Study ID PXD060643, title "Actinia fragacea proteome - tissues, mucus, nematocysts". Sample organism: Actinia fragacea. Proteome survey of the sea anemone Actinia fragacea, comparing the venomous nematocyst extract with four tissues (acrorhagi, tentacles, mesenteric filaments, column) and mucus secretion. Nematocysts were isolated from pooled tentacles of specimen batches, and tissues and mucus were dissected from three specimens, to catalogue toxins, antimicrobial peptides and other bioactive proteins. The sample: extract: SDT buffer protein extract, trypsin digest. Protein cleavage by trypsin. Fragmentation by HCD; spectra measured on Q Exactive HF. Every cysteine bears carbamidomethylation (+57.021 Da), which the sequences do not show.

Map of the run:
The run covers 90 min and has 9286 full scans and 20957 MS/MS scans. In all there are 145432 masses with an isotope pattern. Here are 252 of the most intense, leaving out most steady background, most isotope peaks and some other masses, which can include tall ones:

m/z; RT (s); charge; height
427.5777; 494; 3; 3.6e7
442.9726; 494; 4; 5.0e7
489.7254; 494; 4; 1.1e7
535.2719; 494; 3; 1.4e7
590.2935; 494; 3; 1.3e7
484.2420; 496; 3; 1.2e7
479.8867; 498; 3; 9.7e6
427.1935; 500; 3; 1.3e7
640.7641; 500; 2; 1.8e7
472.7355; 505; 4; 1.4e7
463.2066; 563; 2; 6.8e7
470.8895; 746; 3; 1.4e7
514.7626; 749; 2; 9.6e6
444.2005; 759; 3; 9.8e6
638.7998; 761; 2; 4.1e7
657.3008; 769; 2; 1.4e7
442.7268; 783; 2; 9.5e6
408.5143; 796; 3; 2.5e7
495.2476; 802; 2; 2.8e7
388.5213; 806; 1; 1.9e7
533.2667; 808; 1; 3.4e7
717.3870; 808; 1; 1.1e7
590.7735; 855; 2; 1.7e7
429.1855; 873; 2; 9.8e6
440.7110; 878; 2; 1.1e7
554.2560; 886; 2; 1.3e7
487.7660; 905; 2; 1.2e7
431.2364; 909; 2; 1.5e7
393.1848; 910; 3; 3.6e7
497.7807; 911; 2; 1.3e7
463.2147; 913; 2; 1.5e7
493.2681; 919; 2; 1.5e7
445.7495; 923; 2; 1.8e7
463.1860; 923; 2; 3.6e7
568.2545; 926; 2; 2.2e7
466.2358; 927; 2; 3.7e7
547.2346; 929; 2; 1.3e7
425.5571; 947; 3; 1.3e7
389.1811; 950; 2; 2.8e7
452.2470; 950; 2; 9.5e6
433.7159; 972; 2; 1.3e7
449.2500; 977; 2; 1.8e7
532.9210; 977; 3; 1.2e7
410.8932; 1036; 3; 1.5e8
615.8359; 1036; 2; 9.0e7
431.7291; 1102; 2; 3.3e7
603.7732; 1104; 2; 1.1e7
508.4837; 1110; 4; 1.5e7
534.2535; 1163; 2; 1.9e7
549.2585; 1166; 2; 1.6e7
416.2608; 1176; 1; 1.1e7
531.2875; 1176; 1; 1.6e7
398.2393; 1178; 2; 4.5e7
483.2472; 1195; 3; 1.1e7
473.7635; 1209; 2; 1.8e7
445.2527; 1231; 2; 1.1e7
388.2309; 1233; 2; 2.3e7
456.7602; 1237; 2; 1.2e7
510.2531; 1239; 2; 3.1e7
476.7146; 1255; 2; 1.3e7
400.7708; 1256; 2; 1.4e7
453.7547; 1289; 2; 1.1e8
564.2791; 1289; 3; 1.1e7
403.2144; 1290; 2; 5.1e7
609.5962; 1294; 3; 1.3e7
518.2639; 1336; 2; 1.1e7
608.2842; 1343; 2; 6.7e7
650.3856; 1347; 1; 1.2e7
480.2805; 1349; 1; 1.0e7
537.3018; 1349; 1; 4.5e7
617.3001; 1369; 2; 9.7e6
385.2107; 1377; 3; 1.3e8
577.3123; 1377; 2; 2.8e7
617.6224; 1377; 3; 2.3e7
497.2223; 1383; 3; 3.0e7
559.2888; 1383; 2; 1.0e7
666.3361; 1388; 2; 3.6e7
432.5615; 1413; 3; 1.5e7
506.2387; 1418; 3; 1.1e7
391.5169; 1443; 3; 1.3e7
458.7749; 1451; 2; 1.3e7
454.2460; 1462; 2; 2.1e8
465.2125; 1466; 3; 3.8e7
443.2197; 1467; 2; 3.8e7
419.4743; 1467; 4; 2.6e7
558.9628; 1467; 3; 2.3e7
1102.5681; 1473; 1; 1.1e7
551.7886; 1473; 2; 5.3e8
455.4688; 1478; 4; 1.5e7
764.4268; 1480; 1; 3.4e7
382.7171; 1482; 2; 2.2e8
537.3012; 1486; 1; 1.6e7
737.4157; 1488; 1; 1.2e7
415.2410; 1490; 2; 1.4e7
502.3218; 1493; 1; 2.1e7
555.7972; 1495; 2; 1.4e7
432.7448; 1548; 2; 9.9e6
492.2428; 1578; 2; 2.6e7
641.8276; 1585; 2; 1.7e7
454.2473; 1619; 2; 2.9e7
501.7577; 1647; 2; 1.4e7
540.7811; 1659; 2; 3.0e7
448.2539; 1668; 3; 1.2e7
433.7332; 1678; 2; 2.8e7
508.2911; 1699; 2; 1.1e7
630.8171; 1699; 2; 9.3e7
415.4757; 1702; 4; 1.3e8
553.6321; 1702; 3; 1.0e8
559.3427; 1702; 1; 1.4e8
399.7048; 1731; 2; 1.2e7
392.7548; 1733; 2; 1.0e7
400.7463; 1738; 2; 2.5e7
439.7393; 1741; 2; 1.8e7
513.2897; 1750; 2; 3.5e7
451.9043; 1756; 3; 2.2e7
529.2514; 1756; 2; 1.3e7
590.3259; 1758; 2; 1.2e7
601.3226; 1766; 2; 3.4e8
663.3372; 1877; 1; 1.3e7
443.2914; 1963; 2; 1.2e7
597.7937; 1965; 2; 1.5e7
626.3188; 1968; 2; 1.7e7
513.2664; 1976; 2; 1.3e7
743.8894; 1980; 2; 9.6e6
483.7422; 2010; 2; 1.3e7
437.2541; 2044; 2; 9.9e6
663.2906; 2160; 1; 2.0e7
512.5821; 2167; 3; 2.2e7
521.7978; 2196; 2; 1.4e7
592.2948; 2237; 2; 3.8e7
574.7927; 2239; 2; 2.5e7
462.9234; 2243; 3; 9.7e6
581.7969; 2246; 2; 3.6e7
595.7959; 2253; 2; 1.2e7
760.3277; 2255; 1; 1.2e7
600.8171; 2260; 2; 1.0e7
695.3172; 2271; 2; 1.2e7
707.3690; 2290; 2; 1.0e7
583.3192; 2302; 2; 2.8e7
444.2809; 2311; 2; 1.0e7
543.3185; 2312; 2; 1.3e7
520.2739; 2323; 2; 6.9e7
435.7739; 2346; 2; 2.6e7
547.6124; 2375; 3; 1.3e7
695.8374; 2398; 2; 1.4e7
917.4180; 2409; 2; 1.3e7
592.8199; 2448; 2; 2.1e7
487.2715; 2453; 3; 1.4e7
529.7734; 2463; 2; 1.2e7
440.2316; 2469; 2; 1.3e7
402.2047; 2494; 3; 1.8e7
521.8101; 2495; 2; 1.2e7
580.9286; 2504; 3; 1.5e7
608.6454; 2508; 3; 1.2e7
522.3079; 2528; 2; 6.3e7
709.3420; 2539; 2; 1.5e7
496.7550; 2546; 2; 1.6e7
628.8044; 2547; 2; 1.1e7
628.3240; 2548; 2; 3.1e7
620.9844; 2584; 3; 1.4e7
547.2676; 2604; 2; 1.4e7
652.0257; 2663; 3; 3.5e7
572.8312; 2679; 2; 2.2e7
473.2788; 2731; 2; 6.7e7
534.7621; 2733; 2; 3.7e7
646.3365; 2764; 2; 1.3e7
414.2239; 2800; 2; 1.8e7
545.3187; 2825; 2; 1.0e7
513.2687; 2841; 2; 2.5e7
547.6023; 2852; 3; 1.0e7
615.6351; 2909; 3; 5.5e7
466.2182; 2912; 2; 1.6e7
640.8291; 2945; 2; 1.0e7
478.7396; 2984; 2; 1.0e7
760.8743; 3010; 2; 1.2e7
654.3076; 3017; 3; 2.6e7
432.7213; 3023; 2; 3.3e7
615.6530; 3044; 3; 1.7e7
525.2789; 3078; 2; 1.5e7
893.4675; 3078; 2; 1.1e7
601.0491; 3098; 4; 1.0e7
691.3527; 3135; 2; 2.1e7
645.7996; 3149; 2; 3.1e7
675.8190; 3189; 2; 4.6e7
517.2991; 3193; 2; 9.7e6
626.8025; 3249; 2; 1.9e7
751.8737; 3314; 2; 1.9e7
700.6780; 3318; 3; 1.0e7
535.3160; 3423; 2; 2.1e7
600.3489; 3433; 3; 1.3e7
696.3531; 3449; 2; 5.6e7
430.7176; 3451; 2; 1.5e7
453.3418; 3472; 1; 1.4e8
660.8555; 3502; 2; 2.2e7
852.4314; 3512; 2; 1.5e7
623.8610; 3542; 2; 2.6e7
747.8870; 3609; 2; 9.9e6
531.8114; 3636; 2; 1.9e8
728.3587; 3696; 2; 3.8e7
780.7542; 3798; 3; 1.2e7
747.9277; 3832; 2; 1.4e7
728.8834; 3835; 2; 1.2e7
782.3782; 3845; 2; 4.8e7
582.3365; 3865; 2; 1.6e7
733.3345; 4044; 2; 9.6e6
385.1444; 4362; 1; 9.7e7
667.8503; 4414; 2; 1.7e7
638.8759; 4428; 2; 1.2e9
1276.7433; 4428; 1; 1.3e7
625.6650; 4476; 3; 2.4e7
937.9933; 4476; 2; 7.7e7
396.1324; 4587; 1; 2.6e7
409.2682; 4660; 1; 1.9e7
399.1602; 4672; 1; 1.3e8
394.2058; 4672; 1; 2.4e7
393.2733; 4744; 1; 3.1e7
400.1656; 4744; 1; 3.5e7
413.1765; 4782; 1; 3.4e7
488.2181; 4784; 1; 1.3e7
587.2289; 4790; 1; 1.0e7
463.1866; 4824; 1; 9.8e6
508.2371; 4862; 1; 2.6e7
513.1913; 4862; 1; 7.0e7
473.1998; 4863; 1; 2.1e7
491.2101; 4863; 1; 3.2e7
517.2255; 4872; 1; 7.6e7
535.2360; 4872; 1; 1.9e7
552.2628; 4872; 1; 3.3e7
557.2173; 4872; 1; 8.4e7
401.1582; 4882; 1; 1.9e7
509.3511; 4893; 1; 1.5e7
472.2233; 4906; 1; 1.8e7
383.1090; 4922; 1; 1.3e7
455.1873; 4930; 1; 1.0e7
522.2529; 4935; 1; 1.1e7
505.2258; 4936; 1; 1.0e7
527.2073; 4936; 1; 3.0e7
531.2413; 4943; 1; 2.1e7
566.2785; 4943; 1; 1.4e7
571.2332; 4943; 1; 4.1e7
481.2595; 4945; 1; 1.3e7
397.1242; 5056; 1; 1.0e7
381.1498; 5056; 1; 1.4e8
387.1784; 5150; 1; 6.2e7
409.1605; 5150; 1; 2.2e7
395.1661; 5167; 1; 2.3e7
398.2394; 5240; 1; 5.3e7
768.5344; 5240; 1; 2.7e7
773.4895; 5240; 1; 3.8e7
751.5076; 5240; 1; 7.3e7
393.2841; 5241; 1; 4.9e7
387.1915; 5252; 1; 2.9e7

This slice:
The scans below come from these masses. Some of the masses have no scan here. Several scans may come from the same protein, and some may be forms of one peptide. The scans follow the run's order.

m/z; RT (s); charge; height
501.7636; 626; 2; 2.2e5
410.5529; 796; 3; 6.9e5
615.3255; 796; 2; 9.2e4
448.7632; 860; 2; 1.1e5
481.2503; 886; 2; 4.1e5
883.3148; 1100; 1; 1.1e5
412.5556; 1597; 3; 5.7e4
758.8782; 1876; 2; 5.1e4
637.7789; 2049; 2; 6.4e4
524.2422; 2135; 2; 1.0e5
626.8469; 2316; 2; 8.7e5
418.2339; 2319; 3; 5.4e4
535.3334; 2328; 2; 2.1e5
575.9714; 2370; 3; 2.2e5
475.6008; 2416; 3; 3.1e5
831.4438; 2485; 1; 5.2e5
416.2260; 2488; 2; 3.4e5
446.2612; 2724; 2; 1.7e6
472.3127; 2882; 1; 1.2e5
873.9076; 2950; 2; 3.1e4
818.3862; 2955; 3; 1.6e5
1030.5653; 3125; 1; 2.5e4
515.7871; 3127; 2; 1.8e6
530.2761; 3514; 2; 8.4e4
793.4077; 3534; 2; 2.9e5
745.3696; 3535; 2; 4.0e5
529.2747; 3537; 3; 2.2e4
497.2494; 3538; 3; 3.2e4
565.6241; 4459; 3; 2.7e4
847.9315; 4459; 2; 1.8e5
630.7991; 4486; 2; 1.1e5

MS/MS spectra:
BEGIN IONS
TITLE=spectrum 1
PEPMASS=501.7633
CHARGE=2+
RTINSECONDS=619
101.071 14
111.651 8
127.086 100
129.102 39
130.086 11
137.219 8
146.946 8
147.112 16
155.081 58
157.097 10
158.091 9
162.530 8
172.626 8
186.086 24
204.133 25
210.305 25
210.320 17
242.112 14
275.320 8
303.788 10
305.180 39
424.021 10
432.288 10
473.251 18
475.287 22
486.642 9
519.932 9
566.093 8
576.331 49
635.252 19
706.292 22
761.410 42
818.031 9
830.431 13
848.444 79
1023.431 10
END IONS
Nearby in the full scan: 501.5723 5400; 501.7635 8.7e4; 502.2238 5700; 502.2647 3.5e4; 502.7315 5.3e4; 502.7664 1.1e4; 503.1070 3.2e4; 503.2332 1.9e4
Identified fragments: 147.112 y(1); 204.133 y(2); 305.180 y(3); 475.287 y(5); 576.331 y(6); 761.410 y(8); 848.444 y(9); 473.251 y(10)²⁺; 155.081 b(2); 242.112 b(3); 129.102 y(1)-H2O; 130.086 y(1)-NH3; 830.431 y(9)-H2O; 127.086 a(2); 158.091 int(GQ-CO); 186.086 int(GQ); 101.071 immonium Q
Proposed peptide: GPSGQTGLTGK
Conf.: very high, 99%
From: Collagen alpha-1(I) chain-like (LOC116295454, A0A6P8I2P7, Actinia tenebrosa)

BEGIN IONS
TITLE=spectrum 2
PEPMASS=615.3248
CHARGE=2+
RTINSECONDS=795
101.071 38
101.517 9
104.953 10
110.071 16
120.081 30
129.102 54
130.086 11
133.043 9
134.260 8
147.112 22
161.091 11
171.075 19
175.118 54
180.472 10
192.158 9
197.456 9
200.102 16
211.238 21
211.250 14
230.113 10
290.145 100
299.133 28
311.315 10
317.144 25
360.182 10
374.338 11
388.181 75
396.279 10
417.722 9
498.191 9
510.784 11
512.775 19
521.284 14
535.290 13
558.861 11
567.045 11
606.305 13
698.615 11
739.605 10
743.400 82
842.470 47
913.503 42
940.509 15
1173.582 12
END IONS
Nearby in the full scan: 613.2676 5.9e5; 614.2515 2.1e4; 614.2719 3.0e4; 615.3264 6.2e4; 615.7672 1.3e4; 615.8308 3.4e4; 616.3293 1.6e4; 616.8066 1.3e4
Identified fragments: 175.118 y(1); 290.145 y(2); 743.400 y(6); 842.470 y(7); 913.503 y(8); 521.284 y(9)²⁺; 317.144 b(3); 388.181 b(4); 940.509 b(9); 512.775 y(9)-NH3²⁺; 171.075 b(2)-H2O; 299.133 b(3)-H2O; 161.091 a(2); 200.102 int(QA); 230.113 int(TQ); 101.071 immonium Q
Proposed peptide: STQAVKPLDDR
Conf.: very high, 99%
From: Uncharacterized protein LOC116298724 (LOC116298724, A0A6P8IBY6, Actinia tenebrosa)

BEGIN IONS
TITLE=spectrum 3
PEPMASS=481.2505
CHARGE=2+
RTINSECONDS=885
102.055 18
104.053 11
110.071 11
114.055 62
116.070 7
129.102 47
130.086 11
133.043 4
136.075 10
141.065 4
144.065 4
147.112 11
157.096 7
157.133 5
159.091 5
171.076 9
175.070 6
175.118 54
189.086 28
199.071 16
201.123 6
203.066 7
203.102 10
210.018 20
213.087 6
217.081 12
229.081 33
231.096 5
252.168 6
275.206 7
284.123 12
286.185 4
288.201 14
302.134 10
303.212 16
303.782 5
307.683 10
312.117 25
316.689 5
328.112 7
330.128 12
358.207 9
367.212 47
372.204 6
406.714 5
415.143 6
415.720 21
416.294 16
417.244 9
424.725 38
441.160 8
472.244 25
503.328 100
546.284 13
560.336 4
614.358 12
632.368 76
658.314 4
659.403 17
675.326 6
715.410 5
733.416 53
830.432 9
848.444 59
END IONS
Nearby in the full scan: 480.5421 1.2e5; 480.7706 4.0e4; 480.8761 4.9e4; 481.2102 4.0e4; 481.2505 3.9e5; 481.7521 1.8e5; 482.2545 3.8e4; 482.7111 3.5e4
Identified fragments: 175.118 y(1); 303.212 y(2); 416.294 y(3); 503.328 y(4); 252.168 y(4)²⁺; 632.368 y(5); 316.689 y(5)²⁺; 733.416 y(6); 367.212 y(6)²⁺; 848.444 y(7); 424.725 y(7)²⁺; 114.055 b(1); 229.081 b(2); 330.128 b(3); 286.185 y(2)-NH3; 614.358 y(5)-H2O; 307.683 y(5)-H2O²⁺; 715.410 y(6)-H2O; 358.207 y(6)-H2O²⁺; 830.432 y(7)-H2O; 415.720 y(7)-H2O²⁺; 312.117 b(3)-H2O; 441.160 b(4)-H2O; 302.134 a(3); 472.244 precursor-H2O²⁺; 189.086 int(DT-CO); 199.071 int(DT-H2O); 201.123 int(SI); 203.102 int(TE-CO); 213.087 int(TE-H2O); 217.081 int(DT); 231.096 int(TE); 102.055 immonium E
Proposed peptide: (+42.01)-ADTESIKR
Conf.: very high, 99%
From: Uncharacterized protein LOC116303982 (LOC116303982, A0A6P8IRA4, Actinia tenebrosa)

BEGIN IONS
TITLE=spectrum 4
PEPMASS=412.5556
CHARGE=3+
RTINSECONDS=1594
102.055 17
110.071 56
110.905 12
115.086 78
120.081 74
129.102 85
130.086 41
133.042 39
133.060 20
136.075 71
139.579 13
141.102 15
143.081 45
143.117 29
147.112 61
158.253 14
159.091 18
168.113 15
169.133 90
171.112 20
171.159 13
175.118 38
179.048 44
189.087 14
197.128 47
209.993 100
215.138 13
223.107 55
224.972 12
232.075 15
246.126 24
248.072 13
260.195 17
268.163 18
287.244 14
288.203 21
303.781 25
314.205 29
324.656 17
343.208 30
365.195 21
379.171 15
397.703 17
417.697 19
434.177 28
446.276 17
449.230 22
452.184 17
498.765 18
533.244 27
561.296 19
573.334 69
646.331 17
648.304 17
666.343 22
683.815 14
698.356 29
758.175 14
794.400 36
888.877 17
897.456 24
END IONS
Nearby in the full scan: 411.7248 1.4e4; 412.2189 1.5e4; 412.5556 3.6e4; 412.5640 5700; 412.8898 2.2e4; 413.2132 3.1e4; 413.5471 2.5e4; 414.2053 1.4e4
Identified fragments: 147.112 y(1); 260.195 y(2); 446.276 y(3); 561.296 y(4); 698.356 y(5); 897.456 y(7); 449.230 y(7)²⁺; 498.765 y(8)²⁺; 365.195 y(9)³⁺; 143.081 b(2); 129.102 y(1)-H2O; 130.086 y(1)-NH3; 115.086 a(2); 268.163 int(APV); 452.184 int(AQHD); 648.304 int(PVAQHD); 110.071 immonium H; 159.091 immonium W
Proposed peptide: AAPVAQHDWLK
Conf.: very high, 99%
From: Fibronectin type III domain-containing protein-like (LOC116286544, A0A6P8GZP3, Actinia tenebrosa)

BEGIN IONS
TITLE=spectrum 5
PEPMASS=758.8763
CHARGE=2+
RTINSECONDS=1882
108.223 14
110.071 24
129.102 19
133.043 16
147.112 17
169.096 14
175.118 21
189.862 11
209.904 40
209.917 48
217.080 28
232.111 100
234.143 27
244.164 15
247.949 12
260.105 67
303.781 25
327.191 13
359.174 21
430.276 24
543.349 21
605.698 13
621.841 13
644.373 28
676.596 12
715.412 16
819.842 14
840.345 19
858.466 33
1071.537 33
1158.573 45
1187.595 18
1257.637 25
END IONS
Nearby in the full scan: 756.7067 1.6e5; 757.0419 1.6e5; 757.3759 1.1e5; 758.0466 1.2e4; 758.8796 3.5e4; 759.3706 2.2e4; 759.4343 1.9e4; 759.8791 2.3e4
Identified fragments: 147.112 y(1); 234.143 y(2); 543.349 y(5); 1071.537 y(10); 1158.573 y(11); 1257.637 y(12); 260.105 b(2); 359.174 b(3); 129.102 y(1)-H2O; 133.043 a(1); 232.111 a(2)
Proposed peptide: CVVSNN(+0.98)QGNPLVSK
Conf.: very low, 30%
Other contenders: CVVSN(+0.98)NQGNPLVSK, very low, 25%; CVVSNNQGN(+0.98)PLVSK, very low, 20%; CVVSNNQ(+0.98)GNPLVSK, very low, 10%
Localization is not certain.
From: Fibronectin type III domain-containing protein-like (LOC116286544, A0A6P8GZP3, Actinia tenebrosa)

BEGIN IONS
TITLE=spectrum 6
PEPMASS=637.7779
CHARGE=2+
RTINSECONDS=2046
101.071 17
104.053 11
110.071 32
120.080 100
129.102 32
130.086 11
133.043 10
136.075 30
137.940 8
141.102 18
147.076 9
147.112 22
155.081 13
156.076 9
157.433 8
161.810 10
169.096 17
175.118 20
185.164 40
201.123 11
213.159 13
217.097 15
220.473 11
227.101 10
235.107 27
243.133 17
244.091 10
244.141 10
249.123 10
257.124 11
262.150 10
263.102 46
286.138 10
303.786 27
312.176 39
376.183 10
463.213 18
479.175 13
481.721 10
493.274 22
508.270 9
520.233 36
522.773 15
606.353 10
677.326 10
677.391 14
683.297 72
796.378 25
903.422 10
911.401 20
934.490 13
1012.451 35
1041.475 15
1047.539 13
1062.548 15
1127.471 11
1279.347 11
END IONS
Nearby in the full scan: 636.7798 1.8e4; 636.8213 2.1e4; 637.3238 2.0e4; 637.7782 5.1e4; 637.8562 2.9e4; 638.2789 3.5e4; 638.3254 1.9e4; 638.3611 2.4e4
Identified fragments: 147.112 y(1); 376.183 y(4); 463.213 y(5); 520.233 y(6); 683.297 y(7); 796.378 y(8); 911.401 y(9); 1012.451 y(10); 1127.471 y(11); 263.102 b(2); 479.175 b(4); 129.102 y(1)-H2O; 130.086 y(1)-NH3; 235.107 a(2); 120.080 immonium F; 136.075 immonium Y
Proposed peptide: FDTDIYGSGGDK
Conf.: very high, 99%
From: Splicing factor 3B subunit 1 (LOC116293217, A0A6P8HJB8, Actinia tenebrosa)

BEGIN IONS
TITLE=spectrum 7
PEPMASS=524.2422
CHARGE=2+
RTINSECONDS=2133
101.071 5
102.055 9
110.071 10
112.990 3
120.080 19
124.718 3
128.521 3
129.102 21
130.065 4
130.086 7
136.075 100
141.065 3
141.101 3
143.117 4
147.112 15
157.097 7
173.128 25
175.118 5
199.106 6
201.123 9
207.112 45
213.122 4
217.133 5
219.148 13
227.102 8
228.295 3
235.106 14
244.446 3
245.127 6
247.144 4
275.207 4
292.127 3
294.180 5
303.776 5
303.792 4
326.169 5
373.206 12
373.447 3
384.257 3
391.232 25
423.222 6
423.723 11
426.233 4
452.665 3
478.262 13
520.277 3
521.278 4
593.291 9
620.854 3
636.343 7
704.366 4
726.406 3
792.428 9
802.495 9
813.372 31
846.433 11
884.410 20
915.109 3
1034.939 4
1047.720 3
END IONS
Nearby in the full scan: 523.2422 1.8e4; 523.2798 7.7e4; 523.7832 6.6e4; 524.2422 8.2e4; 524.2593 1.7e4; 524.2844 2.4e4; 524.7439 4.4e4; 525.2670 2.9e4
Identified fragments: 147.112 y(1); 294.180 y(2); 391.232 y(3); 478.262 y(4); 593.291 y(5); 813.372 y(7); 884.410 y(8); 235.106 b(2); 292.127 b(3); 129.102 y(1)-H2O; 130.086 y(1)-NH3; 207.112 a(2); 217.133 int(PF-CO); 245.127 int(PF); 120.080 immonium F; 136.075 immonium Y
Proposed peptide: YAGYDSPFK
Conf.: very high, 99%
From: Ubiquinone biosynthesis monooxygenase COQ6, mitochondrial-like (LOC116287572, A0A6P8HBQ5, Actinia tenebrosa)

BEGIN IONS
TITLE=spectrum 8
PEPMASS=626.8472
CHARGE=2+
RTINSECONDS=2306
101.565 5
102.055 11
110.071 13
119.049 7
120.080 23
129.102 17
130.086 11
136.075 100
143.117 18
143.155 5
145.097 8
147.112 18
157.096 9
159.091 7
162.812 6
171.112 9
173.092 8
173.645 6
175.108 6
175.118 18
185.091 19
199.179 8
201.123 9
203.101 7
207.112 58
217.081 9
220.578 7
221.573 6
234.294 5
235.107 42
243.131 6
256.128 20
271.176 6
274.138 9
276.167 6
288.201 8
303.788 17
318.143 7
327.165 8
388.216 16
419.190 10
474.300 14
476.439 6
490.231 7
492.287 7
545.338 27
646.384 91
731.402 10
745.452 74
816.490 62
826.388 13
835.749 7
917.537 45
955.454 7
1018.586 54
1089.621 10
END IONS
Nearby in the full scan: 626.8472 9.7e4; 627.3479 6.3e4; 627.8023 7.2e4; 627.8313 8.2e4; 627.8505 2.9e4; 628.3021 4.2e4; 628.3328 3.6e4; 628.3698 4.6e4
Identified fragments: 175.118 y(1); 288.201 y(2); 474.300 y(4); 545.338 y(5); 646.384 y(6); 745.452 y(7); 816.490 y(8); 917.537 y(9); 1018.586 y(10); 1089.621 y(11); 235.107 b(2); 271.176 y(2)-NH3; 318.143 b(3)-H2O; 419.190 b(4)-H2O; 490.231 b(5)-H2O; 207.112 a(2); 143.117 int(AV-CO); 145.097 int(AT-CO); 171.112 int(AV); 173.092 int(AT); 175.108 int(TT-CO); 185.091 int(TT-H2O); 201.123 int(VT); 203.101 int(TT); 256.128 int(ATT-H2O); 274.138 int(ATT); 136.075 immonium Y
Proposed peptide: YATTAVTASVLR
Conf.: very high, 99%
From: Aspartyl aminopeptidase (LOC116295452, A0A6P8HRV8, Actinia tenebrosa)

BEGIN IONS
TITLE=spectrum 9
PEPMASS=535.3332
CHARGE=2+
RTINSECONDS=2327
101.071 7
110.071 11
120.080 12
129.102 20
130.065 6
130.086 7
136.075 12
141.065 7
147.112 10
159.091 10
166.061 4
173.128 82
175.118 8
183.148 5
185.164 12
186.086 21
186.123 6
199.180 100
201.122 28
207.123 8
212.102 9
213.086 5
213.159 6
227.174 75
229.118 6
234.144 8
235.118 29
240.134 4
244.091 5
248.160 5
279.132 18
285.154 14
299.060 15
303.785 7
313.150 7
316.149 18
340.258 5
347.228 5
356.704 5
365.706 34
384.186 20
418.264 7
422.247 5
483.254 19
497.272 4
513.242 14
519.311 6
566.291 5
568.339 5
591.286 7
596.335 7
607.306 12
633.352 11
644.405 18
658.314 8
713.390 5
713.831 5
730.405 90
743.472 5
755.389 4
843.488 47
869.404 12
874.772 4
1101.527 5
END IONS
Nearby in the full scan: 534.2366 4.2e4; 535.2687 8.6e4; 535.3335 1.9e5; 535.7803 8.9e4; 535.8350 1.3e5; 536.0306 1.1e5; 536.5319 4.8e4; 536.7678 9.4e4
Identified fragments: 147.112 y(1); 248.160 y(2); 347.228 y(3); 418.264 y(4); 519.311 y(5); 633.352 y(6); 730.405 y(7); 365.706 y(7)²⁺; 843.488 y(8); 422.247 y(8)²⁺; 227.174 b(2); 340.258 b(3); 129.102 y(1)-H2O; 130.086 y(1)-NH3; 356.704 y(7)-H2O²⁺; 199.180 a(2); 173.128 int(VT-CO); 201.122 int(VT); 212.102 int(PN); 313.150 int(PNT); 384.186 int(PNTA); 483.254 int(PNTAV)
Proposed peptide: LILPNTAVTK
Conf.: very high, 99%
From: 4-hydroxy-2-oxoglutarate aldolase, mitochondrial (LOC116307006, A0A6P8J0M2, Actinia tenebrosa)

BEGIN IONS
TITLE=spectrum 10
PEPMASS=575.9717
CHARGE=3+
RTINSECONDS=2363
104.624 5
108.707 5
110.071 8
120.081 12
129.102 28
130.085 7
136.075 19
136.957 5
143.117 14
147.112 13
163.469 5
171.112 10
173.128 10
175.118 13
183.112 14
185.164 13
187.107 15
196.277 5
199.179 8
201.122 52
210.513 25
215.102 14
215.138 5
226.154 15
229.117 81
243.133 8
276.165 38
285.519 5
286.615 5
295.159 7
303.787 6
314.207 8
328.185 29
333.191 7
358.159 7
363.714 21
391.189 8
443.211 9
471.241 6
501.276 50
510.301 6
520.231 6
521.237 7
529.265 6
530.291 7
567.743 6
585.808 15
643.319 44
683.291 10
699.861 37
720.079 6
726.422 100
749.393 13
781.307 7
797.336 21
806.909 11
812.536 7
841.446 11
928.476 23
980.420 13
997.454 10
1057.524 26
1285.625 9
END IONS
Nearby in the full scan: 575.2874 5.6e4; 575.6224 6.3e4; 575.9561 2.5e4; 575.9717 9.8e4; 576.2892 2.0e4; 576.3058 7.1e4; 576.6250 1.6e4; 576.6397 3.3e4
Identified fragments: 175.118 y(1); 276.165 y(2); 501.276 y(4); 726.422 y(6); 363.714 y(6)²⁺; 841.446 y(7); 928.476 y(8); 1057.524 y(9); 529.265 y(9)²⁺; 585.808 y(10)²⁺; 1285.625 y(11); 643.319 y(11)²⁺; 699.861 y(12)²⁺; 749.393 y(13)²⁺; 806.909 y(14)²⁺; 229.117 b(2); 328.185 b(3); 201.122 a(2); 187.107 int(DV-CO); 215.102 int(DV); 215.138 int(IE-CO); 226.154 int(PK); 243.133 int(IE); 358.159 int(DIE); 443.211 int(DVID); 471.241 int(IDIE)
Proposed peptide: IDVIDIESDPKPQTR
Conf.: very high, 99%
From: Antho-RFamide neuropeptides type 2-like isoform X1 (LOC116295815, A0A6P8I4A8, Actinia tenebrosa)

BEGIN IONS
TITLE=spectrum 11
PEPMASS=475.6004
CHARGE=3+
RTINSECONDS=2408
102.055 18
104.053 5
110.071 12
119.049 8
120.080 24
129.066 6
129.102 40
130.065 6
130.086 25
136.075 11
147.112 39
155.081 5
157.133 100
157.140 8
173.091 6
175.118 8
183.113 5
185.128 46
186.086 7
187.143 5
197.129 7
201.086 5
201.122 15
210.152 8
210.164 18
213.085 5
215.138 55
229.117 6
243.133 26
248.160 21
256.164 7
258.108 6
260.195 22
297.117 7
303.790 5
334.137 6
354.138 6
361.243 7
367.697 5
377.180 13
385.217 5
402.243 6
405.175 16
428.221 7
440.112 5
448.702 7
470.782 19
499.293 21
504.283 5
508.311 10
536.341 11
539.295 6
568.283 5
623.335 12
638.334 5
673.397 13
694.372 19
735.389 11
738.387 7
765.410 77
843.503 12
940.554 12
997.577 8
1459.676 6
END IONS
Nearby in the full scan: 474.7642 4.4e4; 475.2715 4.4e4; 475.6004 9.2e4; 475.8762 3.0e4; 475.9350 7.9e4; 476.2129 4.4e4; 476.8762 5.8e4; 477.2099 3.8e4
Identified fragments: 147.112 y(1); 260.195 y(2); 187.143 y(3)²⁺; 536.341 y(4); 673.397 y(5); 843.503 y(7); 940.554 y(8); 470.782 y(8)²⁺; 997.577 y(9); 499.293 y(9)²⁺; 243.133 b(2); 129.102 y(1)-H2O; 130.086 y(1)-NH3; 215.138 a(2); 568.283 int(PGLHY); 102.055 immonium E; 110.071 immonium H; 136.075 immonium Y
Proposed peptide: LEANGPGLHYILK
Conf.: very high, 99%
From: Fibronectin type III domain-containing protein-like (LOC116286544, A0A6P8GZP3, Actinia tenebrosa)

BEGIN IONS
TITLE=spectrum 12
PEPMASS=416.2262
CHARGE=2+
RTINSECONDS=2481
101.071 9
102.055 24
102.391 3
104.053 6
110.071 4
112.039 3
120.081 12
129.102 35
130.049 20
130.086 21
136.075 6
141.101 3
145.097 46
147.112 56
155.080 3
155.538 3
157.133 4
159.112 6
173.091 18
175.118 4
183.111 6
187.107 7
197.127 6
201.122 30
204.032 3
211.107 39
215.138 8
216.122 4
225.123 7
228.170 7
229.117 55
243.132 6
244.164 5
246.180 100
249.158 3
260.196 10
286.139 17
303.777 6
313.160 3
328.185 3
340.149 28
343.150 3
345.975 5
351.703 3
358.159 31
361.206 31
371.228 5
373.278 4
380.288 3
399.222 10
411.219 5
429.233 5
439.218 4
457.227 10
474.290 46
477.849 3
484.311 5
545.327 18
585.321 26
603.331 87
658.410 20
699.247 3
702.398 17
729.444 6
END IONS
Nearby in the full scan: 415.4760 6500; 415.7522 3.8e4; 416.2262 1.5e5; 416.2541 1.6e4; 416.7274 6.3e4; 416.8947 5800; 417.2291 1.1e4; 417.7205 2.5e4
Identified fragments: 147.112 y(1); 246.180 y(2); 361.206 y(3); 474.290 y(4); 603.331 y(5); 702.398 y(6); 351.703 y(6)²⁺; 130.049 b(1); 229.117 b(2); 358.159 b(3); 129.102 y(1)-H2O; 130.086 y(1)-NH3; 228.170 y(2)-H2O; 585.321 y(5)-H2O; 211.107 b(2)-H2O; 340.149 b(3)-H2O; 102.055 a(1); 201.122 a(2); 215.138 int(EI-CO); 225.123 int(EI-H2O); 243.132 int(EI); 328.185 int(IDV); 457.227 int(VEID)
Proposed peptide: (+42.01)-SVEIDVK
Conf.: high, 95%
From: Spectrin beta chain (LOC116290061, A0A6P8HCV3, Actinia tenebrosa)

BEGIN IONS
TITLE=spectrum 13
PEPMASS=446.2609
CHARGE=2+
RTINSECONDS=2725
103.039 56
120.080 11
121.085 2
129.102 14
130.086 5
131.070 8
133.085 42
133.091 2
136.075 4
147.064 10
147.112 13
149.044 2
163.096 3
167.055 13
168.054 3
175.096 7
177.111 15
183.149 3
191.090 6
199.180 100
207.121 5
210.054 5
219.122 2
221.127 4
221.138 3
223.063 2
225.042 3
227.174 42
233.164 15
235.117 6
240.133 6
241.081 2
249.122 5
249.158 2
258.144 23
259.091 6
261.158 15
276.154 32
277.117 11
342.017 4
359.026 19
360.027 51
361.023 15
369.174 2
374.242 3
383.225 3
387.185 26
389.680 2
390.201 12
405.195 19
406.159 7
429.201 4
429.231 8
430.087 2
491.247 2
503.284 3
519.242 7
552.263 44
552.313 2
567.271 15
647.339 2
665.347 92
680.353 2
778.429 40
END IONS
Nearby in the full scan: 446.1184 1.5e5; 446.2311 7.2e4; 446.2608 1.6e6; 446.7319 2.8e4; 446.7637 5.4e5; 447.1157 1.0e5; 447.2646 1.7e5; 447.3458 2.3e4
Identified fragments: 147.112 y(1); 276.154 y(2); 405.195 y(3); 552.263 y(4); 665.347 y(5); 778.429 y(6); 227.174 b(2); 129.102 y(1)-H2O; 130.086 y(1)-NH3; 258.144 y(2)-H2O; 387.185 y(3)-H2O; 647.339 y(5)-H2O; 199.180 a(2); 233.164 int(LF-CO); 241.081 int(EE-H2O); 249.122 int(FE-CO); 259.091 int(EE); 261.158 int(LF); 277.117 int(FE); 374.242 int(LLF); 390.201 int(LFE); 406.159 int(FEE); 503.284 int(LLFE); 519.242 int(LFEE); 120.080 immonium F; 121.085 immonium F 13C
Proposed peptide: ILLFEEK
Conf.: very high, 98%
From: Allograft inflammatory factor 1-like isoform X1 (LOC116296482, A0A6P8I5U8, Actinia tenebrosa)

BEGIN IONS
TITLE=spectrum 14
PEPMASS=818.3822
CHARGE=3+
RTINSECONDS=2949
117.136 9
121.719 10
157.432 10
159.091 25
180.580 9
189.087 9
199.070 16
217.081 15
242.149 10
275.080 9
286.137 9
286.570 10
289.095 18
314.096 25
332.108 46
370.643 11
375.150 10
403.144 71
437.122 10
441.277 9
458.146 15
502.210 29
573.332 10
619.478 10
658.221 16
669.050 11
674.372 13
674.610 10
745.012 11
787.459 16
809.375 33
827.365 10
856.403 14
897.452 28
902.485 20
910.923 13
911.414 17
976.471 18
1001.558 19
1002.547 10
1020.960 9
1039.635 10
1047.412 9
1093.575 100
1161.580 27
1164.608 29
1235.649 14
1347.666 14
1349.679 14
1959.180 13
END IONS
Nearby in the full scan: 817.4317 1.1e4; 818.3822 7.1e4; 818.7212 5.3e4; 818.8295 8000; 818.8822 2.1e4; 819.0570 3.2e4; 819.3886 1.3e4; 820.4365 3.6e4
Identified fragments: 897.452 y(7); 1093.575 y(9); 1164.608 y(10); 1235.649 y(11); 1349.679 y(12); 976.471 y(17)²⁺; 217.081 b(2); 332.108 b(3); 403.144 b(4); 502.210 b(5); 910.923 y(16)-H2O²⁺; 911.414 y(16)-NH3²⁺; 199.070 b(2)-H2O; 314.096 b(3)-H2O; 189.087 a(2); 375.150 a(4); 242.149 int(LQ); 275.080 int(CN); 286.137 int(DAV); 289.095 int(QC); 159.091 immonium W
Proposed peptide: DTDAVLQCNSNAAPVAQHDWLK
Conf.: high, 90%
From: Fibronectin type III domain-containing protein-like (LOC116286544, A0A6P8GZP3, Actinia tenebrosa)

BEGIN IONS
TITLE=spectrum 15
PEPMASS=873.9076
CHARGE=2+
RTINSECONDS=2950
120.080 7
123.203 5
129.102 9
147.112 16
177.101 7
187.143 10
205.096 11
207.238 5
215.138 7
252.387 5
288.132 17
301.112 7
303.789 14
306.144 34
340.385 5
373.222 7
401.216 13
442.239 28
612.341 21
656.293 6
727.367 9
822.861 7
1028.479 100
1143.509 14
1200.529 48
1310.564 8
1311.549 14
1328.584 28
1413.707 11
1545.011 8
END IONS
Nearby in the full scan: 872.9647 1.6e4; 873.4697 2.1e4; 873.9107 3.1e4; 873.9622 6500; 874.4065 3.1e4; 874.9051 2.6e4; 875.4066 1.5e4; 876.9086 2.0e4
Identified fragments: 442.239 y(4); 612.341 y(6); 727.367 y(7); 1028.479 y(10); 1143.509 y(11); 1200.529 y(12); 1328.584 y(13); 205.096 b(2); 306.144 b(3); 1310.564 y(13)-H2O; 1311.549 y(13)-NH3; 288.132 b(3)-H2O; 401.216 b(4)-H2O; 177.101 a(2); 187.143 int(TI-CO); 215.138 int(TI); 301.112 int(QGD); 120.080 immonium F
Proposed peptide: GFTIQGDP(+15.99)GMDGLP(+15.99)GPR
Conf.: low, 55%
Other contenders: GFTIQGDPGM(+15.99)DGLP(+15.99)GPR, very low, 15%
Localization is not certain.
From: Collagen alpha-2(IV) chain-like (LOC116303472, A0A6P8IPT2, Actinia tenebrosa), if the peptide is right

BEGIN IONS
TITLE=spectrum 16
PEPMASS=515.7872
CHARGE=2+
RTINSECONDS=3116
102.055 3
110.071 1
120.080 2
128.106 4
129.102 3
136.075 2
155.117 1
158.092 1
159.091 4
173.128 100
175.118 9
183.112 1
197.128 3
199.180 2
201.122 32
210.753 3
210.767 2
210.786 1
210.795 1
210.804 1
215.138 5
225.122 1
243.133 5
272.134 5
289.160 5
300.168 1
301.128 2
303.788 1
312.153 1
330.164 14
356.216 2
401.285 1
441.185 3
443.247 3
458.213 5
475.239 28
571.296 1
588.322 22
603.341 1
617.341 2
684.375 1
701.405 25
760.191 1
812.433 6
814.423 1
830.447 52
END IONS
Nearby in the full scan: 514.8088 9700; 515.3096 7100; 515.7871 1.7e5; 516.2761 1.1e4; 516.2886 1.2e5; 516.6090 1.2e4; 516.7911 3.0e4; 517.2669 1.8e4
Identified fragments: 175.118 y(1); 289.160 y(2); 475.239 y(3); 588.322 y(4); 701.405 y(5); 830.447 y(6); 201.122 b(2); 330.164 b(3); 443.247 b(4); 158.092 y(1)-NH3; 272.134 y(2)-NH3; 458.213 y(3)-NH3; 571.296 y(4)-NH3; 684.375 y(5)-NH3; 812.433 y(6)-H2O; 183.112 b(2)-H2O; 312.153 b(3)-H2O; 173.128 a(2); 215.138 int(IE-CO); 225.122 int(IE-H2O); 243.133 int(IE); 300.168 int(IW); 301.128 int(WN); 356.216 int(IEL); 102.055 immonium E; 159.091 immonium W
Proposed peptide: SIELIWNR
Conf.: very high, 99%
From: Fibronectin type III domain-containing protein-like (LOC116286544, A0A6P8GZP3, Actinia tenebrosa)

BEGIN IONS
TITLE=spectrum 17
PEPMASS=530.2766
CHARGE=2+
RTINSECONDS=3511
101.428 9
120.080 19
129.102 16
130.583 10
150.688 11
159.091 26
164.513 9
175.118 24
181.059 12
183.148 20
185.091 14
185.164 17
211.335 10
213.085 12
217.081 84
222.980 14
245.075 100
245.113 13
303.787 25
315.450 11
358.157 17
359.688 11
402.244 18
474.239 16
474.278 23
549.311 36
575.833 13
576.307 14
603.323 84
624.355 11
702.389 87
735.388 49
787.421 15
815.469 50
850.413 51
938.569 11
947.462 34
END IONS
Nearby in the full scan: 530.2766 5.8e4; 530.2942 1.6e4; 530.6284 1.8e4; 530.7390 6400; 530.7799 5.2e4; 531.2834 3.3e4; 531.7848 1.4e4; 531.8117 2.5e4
Identified fragments: 175.118 y(1); 474.278 y(3); 603.323 y(4); 702.389 y(5); 815.469 y(6); 245.075 b(2); 358.157 b(3); 217.081 a(2); 159.091 immonium W
Proposed peptide: DELVEWIR
Conf.: very high, 98%
From: Reticulocalbin-3 (LOC116295844, A0A6P8HWB0, Actinia tenebrosa)

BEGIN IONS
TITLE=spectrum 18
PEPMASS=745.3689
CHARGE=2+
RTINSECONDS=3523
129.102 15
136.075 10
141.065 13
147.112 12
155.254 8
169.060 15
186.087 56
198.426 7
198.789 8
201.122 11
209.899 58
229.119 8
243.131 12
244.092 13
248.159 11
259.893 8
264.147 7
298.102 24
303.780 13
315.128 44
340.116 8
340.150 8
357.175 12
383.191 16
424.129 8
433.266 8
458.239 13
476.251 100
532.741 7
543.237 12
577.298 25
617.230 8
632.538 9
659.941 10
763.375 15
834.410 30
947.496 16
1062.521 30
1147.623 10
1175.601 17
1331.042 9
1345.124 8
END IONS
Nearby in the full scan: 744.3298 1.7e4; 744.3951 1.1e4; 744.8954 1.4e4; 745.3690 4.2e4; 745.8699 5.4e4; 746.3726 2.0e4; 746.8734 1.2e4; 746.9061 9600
Identified fragments: 147.112 y(1); 248.159 y(2); 476.251 y(4); 577.298 y(5); 763.375 y(6); 834.410 y(7); 947.496 y(8); 1062.521 y(9); 1175.601 y(10); 186.087 b(2); 315.128 b(3); 543.237 b(5); 129.102 y(1)-H2O; 458.239 y(4)-H2O; 169.060 b(2)-NH3; 298.102 b(3)-NH3; 201.122 int(LD-CO); 229.119 int(LD); 243.131 int(EL); 244.092 int(NE); 357.175 int(NEL)
Proposed peptide: ANELDIAWTPMTK
Conf.: very high, 99%
From: Fibronectin type III domain-containing protein-like (LOC116286544, A0A6P8GZP3, Actinia tenebrosa)

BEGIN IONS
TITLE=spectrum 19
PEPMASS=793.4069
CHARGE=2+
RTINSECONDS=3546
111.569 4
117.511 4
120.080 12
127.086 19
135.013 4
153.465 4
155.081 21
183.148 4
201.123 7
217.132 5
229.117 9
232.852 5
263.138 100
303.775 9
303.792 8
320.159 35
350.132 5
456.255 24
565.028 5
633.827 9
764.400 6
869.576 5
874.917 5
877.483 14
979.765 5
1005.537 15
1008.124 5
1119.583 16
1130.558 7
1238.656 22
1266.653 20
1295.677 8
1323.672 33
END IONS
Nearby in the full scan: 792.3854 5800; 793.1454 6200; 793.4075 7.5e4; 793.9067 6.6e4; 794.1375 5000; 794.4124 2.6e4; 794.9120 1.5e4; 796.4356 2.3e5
Identified fragments: 263.138 y(2); 320.159 y(3); 1130.558 y(10); 229.117 b(2); 456.255 b(4); 764.400 b(7); 877.483 b(8); 1005.537 b(9); 1119.583 b(10); 1266.653 b(11); 633.827 b(11)²⁺; 1323.672 b(12); 201.123 a(2); 1238.656 a(11); 1295.677 a(12); 127.086 int(GP-CO); 155.081 int(GP); 120.080 immonium F
Proposed peptide: VEARPPNIQNFGPF
Conf.: very high, 99%
From: Fibronectin type III domain-containing protein-like (LOC116286544, A0A6P8GZP3, Actinia tenebrosa)

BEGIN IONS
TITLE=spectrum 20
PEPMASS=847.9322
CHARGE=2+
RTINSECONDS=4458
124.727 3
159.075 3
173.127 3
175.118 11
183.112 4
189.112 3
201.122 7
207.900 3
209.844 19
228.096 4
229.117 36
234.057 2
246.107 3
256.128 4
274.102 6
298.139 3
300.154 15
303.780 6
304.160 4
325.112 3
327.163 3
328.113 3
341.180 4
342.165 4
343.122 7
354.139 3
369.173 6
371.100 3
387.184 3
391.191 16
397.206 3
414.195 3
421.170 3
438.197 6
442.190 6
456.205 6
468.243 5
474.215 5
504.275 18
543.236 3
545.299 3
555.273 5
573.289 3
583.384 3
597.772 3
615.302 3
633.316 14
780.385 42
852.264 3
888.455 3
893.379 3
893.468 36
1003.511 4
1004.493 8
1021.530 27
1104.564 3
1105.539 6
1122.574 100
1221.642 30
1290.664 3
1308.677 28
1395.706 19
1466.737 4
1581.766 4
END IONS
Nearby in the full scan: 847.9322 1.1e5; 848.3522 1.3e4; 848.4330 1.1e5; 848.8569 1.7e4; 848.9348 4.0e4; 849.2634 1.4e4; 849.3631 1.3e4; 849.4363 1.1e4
Identified fragments: 175.118 y(1); 304.160 y(2); 391.191 y(3); 504.275 y(4); 633.316 y(5); 780.385 y(6); 893.468 y(7); 1021.530 y(8); 1122.574 y(9); 1221.642 y(10); 1308.677 y(11); 1395.706 y(12); 1466.737 y(13); 1581.766 y(14); 229.117 b(2); 300.154 b(3); 387.184 b(4); 474.215 b(5); 573.289 b(6); 615.302 y(5)-H2O; 1003.511 y(8)-H2O; 1004.493 y(8)-NH3; 1104.564 y(9)-H2O; 1105.539 y(9)-NH3; 1290.664 y(11)-H2O; 369.173 b(4)-H2O; 456.205 b(5)-H2O; 555.273 b(6)-H2O; 201.122 a(2); 159.075 int(AS); 228.096 int(ASS-H2O); 246.107 int(ASS); 274.102 int(DAS)
Proposed peptide: LDASSVTQLFELSER
Conf.: very high, 99%
From: Proteasome subunit alpha type (LOC116294897, A0A6P8HSN0, Actinia tenebrosa)

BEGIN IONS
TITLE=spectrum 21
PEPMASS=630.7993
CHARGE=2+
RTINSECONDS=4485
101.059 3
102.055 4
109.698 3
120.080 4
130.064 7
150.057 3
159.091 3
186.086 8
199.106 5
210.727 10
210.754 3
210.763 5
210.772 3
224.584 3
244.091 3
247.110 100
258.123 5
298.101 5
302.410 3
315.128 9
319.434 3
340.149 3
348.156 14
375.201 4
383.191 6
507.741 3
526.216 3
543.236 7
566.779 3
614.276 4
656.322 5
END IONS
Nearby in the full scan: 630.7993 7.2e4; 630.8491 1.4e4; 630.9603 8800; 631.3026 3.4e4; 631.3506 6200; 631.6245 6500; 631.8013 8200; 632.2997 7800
Compared with scan 18, this peptide measures about 229.14 Da lighter. Shared peaks include scan 18's b(2), b(3) and b(5). Moved by the same mass: that scan's y(4) to 247.110 (y(2) here), y(5) to 348.156 (y(3) here).
Identified fragments: 150.057 y(1); 247.110 y(2); 348.156 y(3); 186.086 b(2); 315.128 b(3); 543.236 b(5); 656.322 b(6); 298.101 b(3)-NH3; 526.216 b(5)-NH3; 199.106 int(TP); 244.091 int(NE); 258.123 int(AW); 102.055 immonium E; 159.091 immonium W
Proposed peptide: ANELDIAWTPM
Conf.: very high, 99%
From: Fibronectin type III domain-containing protein-like (LOC116286544, A0A6P8GZP3, Actinia tenebrosa)

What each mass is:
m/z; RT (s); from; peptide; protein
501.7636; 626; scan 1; GPSGQTGLTGK; Collagen alpha-1(I) chain-like (A0A6P8I2P7)
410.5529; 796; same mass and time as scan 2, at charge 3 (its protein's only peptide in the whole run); STQAVKPLDDR; Uncharacterized protein LOC116298724 (A0A6P8IBY6) (rests on one peptide)
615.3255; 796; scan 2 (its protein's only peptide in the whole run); STQAVKPLDDR; Uncharacterized protein LOC116298724 (A0A6P8IBY6) (rests on one peptide)
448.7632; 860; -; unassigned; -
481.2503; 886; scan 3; (+42.01)-ADTESIKR; Uncharacterized protein LOC116303982 (A0A6P8IRA4)
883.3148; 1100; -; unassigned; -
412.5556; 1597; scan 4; AAPVAQHDWLK; Fibronectin type III domain-containing protein-like (A0A6P8GZP3)
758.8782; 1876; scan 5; CVVSNN(+0.98)QGNPLVSK (site uncertain); Fibronectin type III domain-containing protein-like (A0A6P8GZP3)
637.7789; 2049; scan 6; FDTDIYGSGGDK; Splicing factor 3B subunit 1 (A0A6P8HJB8)
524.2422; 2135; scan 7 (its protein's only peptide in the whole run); YAGYDSPFK; Ubiquinone biosynthesis monooxygenase COQ6, mitochondrial-like (A0A6P8HBQ5) (rests on one peptide)
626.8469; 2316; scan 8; YATTAVTASVLR; Aspartyl aminopeptidase (A0A6P8HRV8)
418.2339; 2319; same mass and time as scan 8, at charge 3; YATTAVTASVLR; Aspartyl aminopeptidase (A0A6P8HRV8)
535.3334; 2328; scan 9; LILPNTAVTK; 4-hydroxy-2-oxoglutarate aldolase, mitochondrial (A0A6P8J0M2)
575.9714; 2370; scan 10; IDVIDIESDPKPQTR; Antho-RFamide neuropeptides type 2-like isoform X1 (A0A6P8I4A8)
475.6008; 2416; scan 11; LEANGPGLHYILK; Fibronectin type III domain-containing protein-like (A0A6P8GZP3)
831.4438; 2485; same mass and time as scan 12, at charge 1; (+42.01)-SVEIDVK; Spectrin beta chain (A0A6P8HCV3)
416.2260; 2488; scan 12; (+42.01)-SVEIDVK; Spectrin beta chain (A0A6P8HCV3)
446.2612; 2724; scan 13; ILLFEEK; Allograft inflammatory factor 1-like isoform X1 (A0A6P8I5U8)
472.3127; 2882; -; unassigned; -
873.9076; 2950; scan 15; GFTIQGDP(+15.99)GMDGLP(+15.99)GPR (uncertain); Collagen alpha-2(IV) chain-like (A0A6P8IPT2), if the peptide is right
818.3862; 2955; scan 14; DTDAVLQCNSNAAPVAQHDWLK; Fibronectin type III domain-containing protein-like (A0A6P8GZP3)
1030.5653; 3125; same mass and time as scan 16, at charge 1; SIELIWNR; Fibronectin type III domain-containing protein-like (A0A6P8GZP3)
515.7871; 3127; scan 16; SIELIWNR; Fibronectin type III domain-containing protein-like (A0A6P8GZP3)
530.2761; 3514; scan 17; DELVEWIR; Reticulocalbin-3 (A0A6P8HWB0)
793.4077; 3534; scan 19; VEARPPNIQNFGPF; Fibronectin type III domain-containing protein-like (A0A6P8GZP3)
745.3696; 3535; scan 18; ANELDIAWTPMTK; Fibronectin type III domain-containing protein-like (A0A6P8GZP3)
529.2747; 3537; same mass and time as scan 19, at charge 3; VEARPPNIQNFGPF; Fibronectin type III domain-containing protein-like (A0A6P8GZP3)
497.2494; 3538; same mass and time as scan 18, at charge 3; ANELDIAWTPMTK; Fibronectin type III domain-containing protein-like (A0A6P8GZP3)
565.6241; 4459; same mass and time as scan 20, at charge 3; LDASSVTQLFELSER; Proteasome subunit alpha type (A0A6P8HSN0)
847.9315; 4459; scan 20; LDASSVTQLFELSER; Proteasome subunit alpha type (A0A6P8HSN0)
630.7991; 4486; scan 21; ANELDIAWTPM; Fibronectin type III domain-containing protein-like (A0A6P8GZP3)

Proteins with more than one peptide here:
- Scans 4, 5, 11, 14, 16, 18, 19 and 21: 8 peptides of Fibronectin type III domain-containing protein-like (LOC116286544, A0A6P8GZP3, Actinia tenebrosa). These scans cover residues 325-338, 438-451, 456-477, 746-771 and 852-859 of its 1283 residues.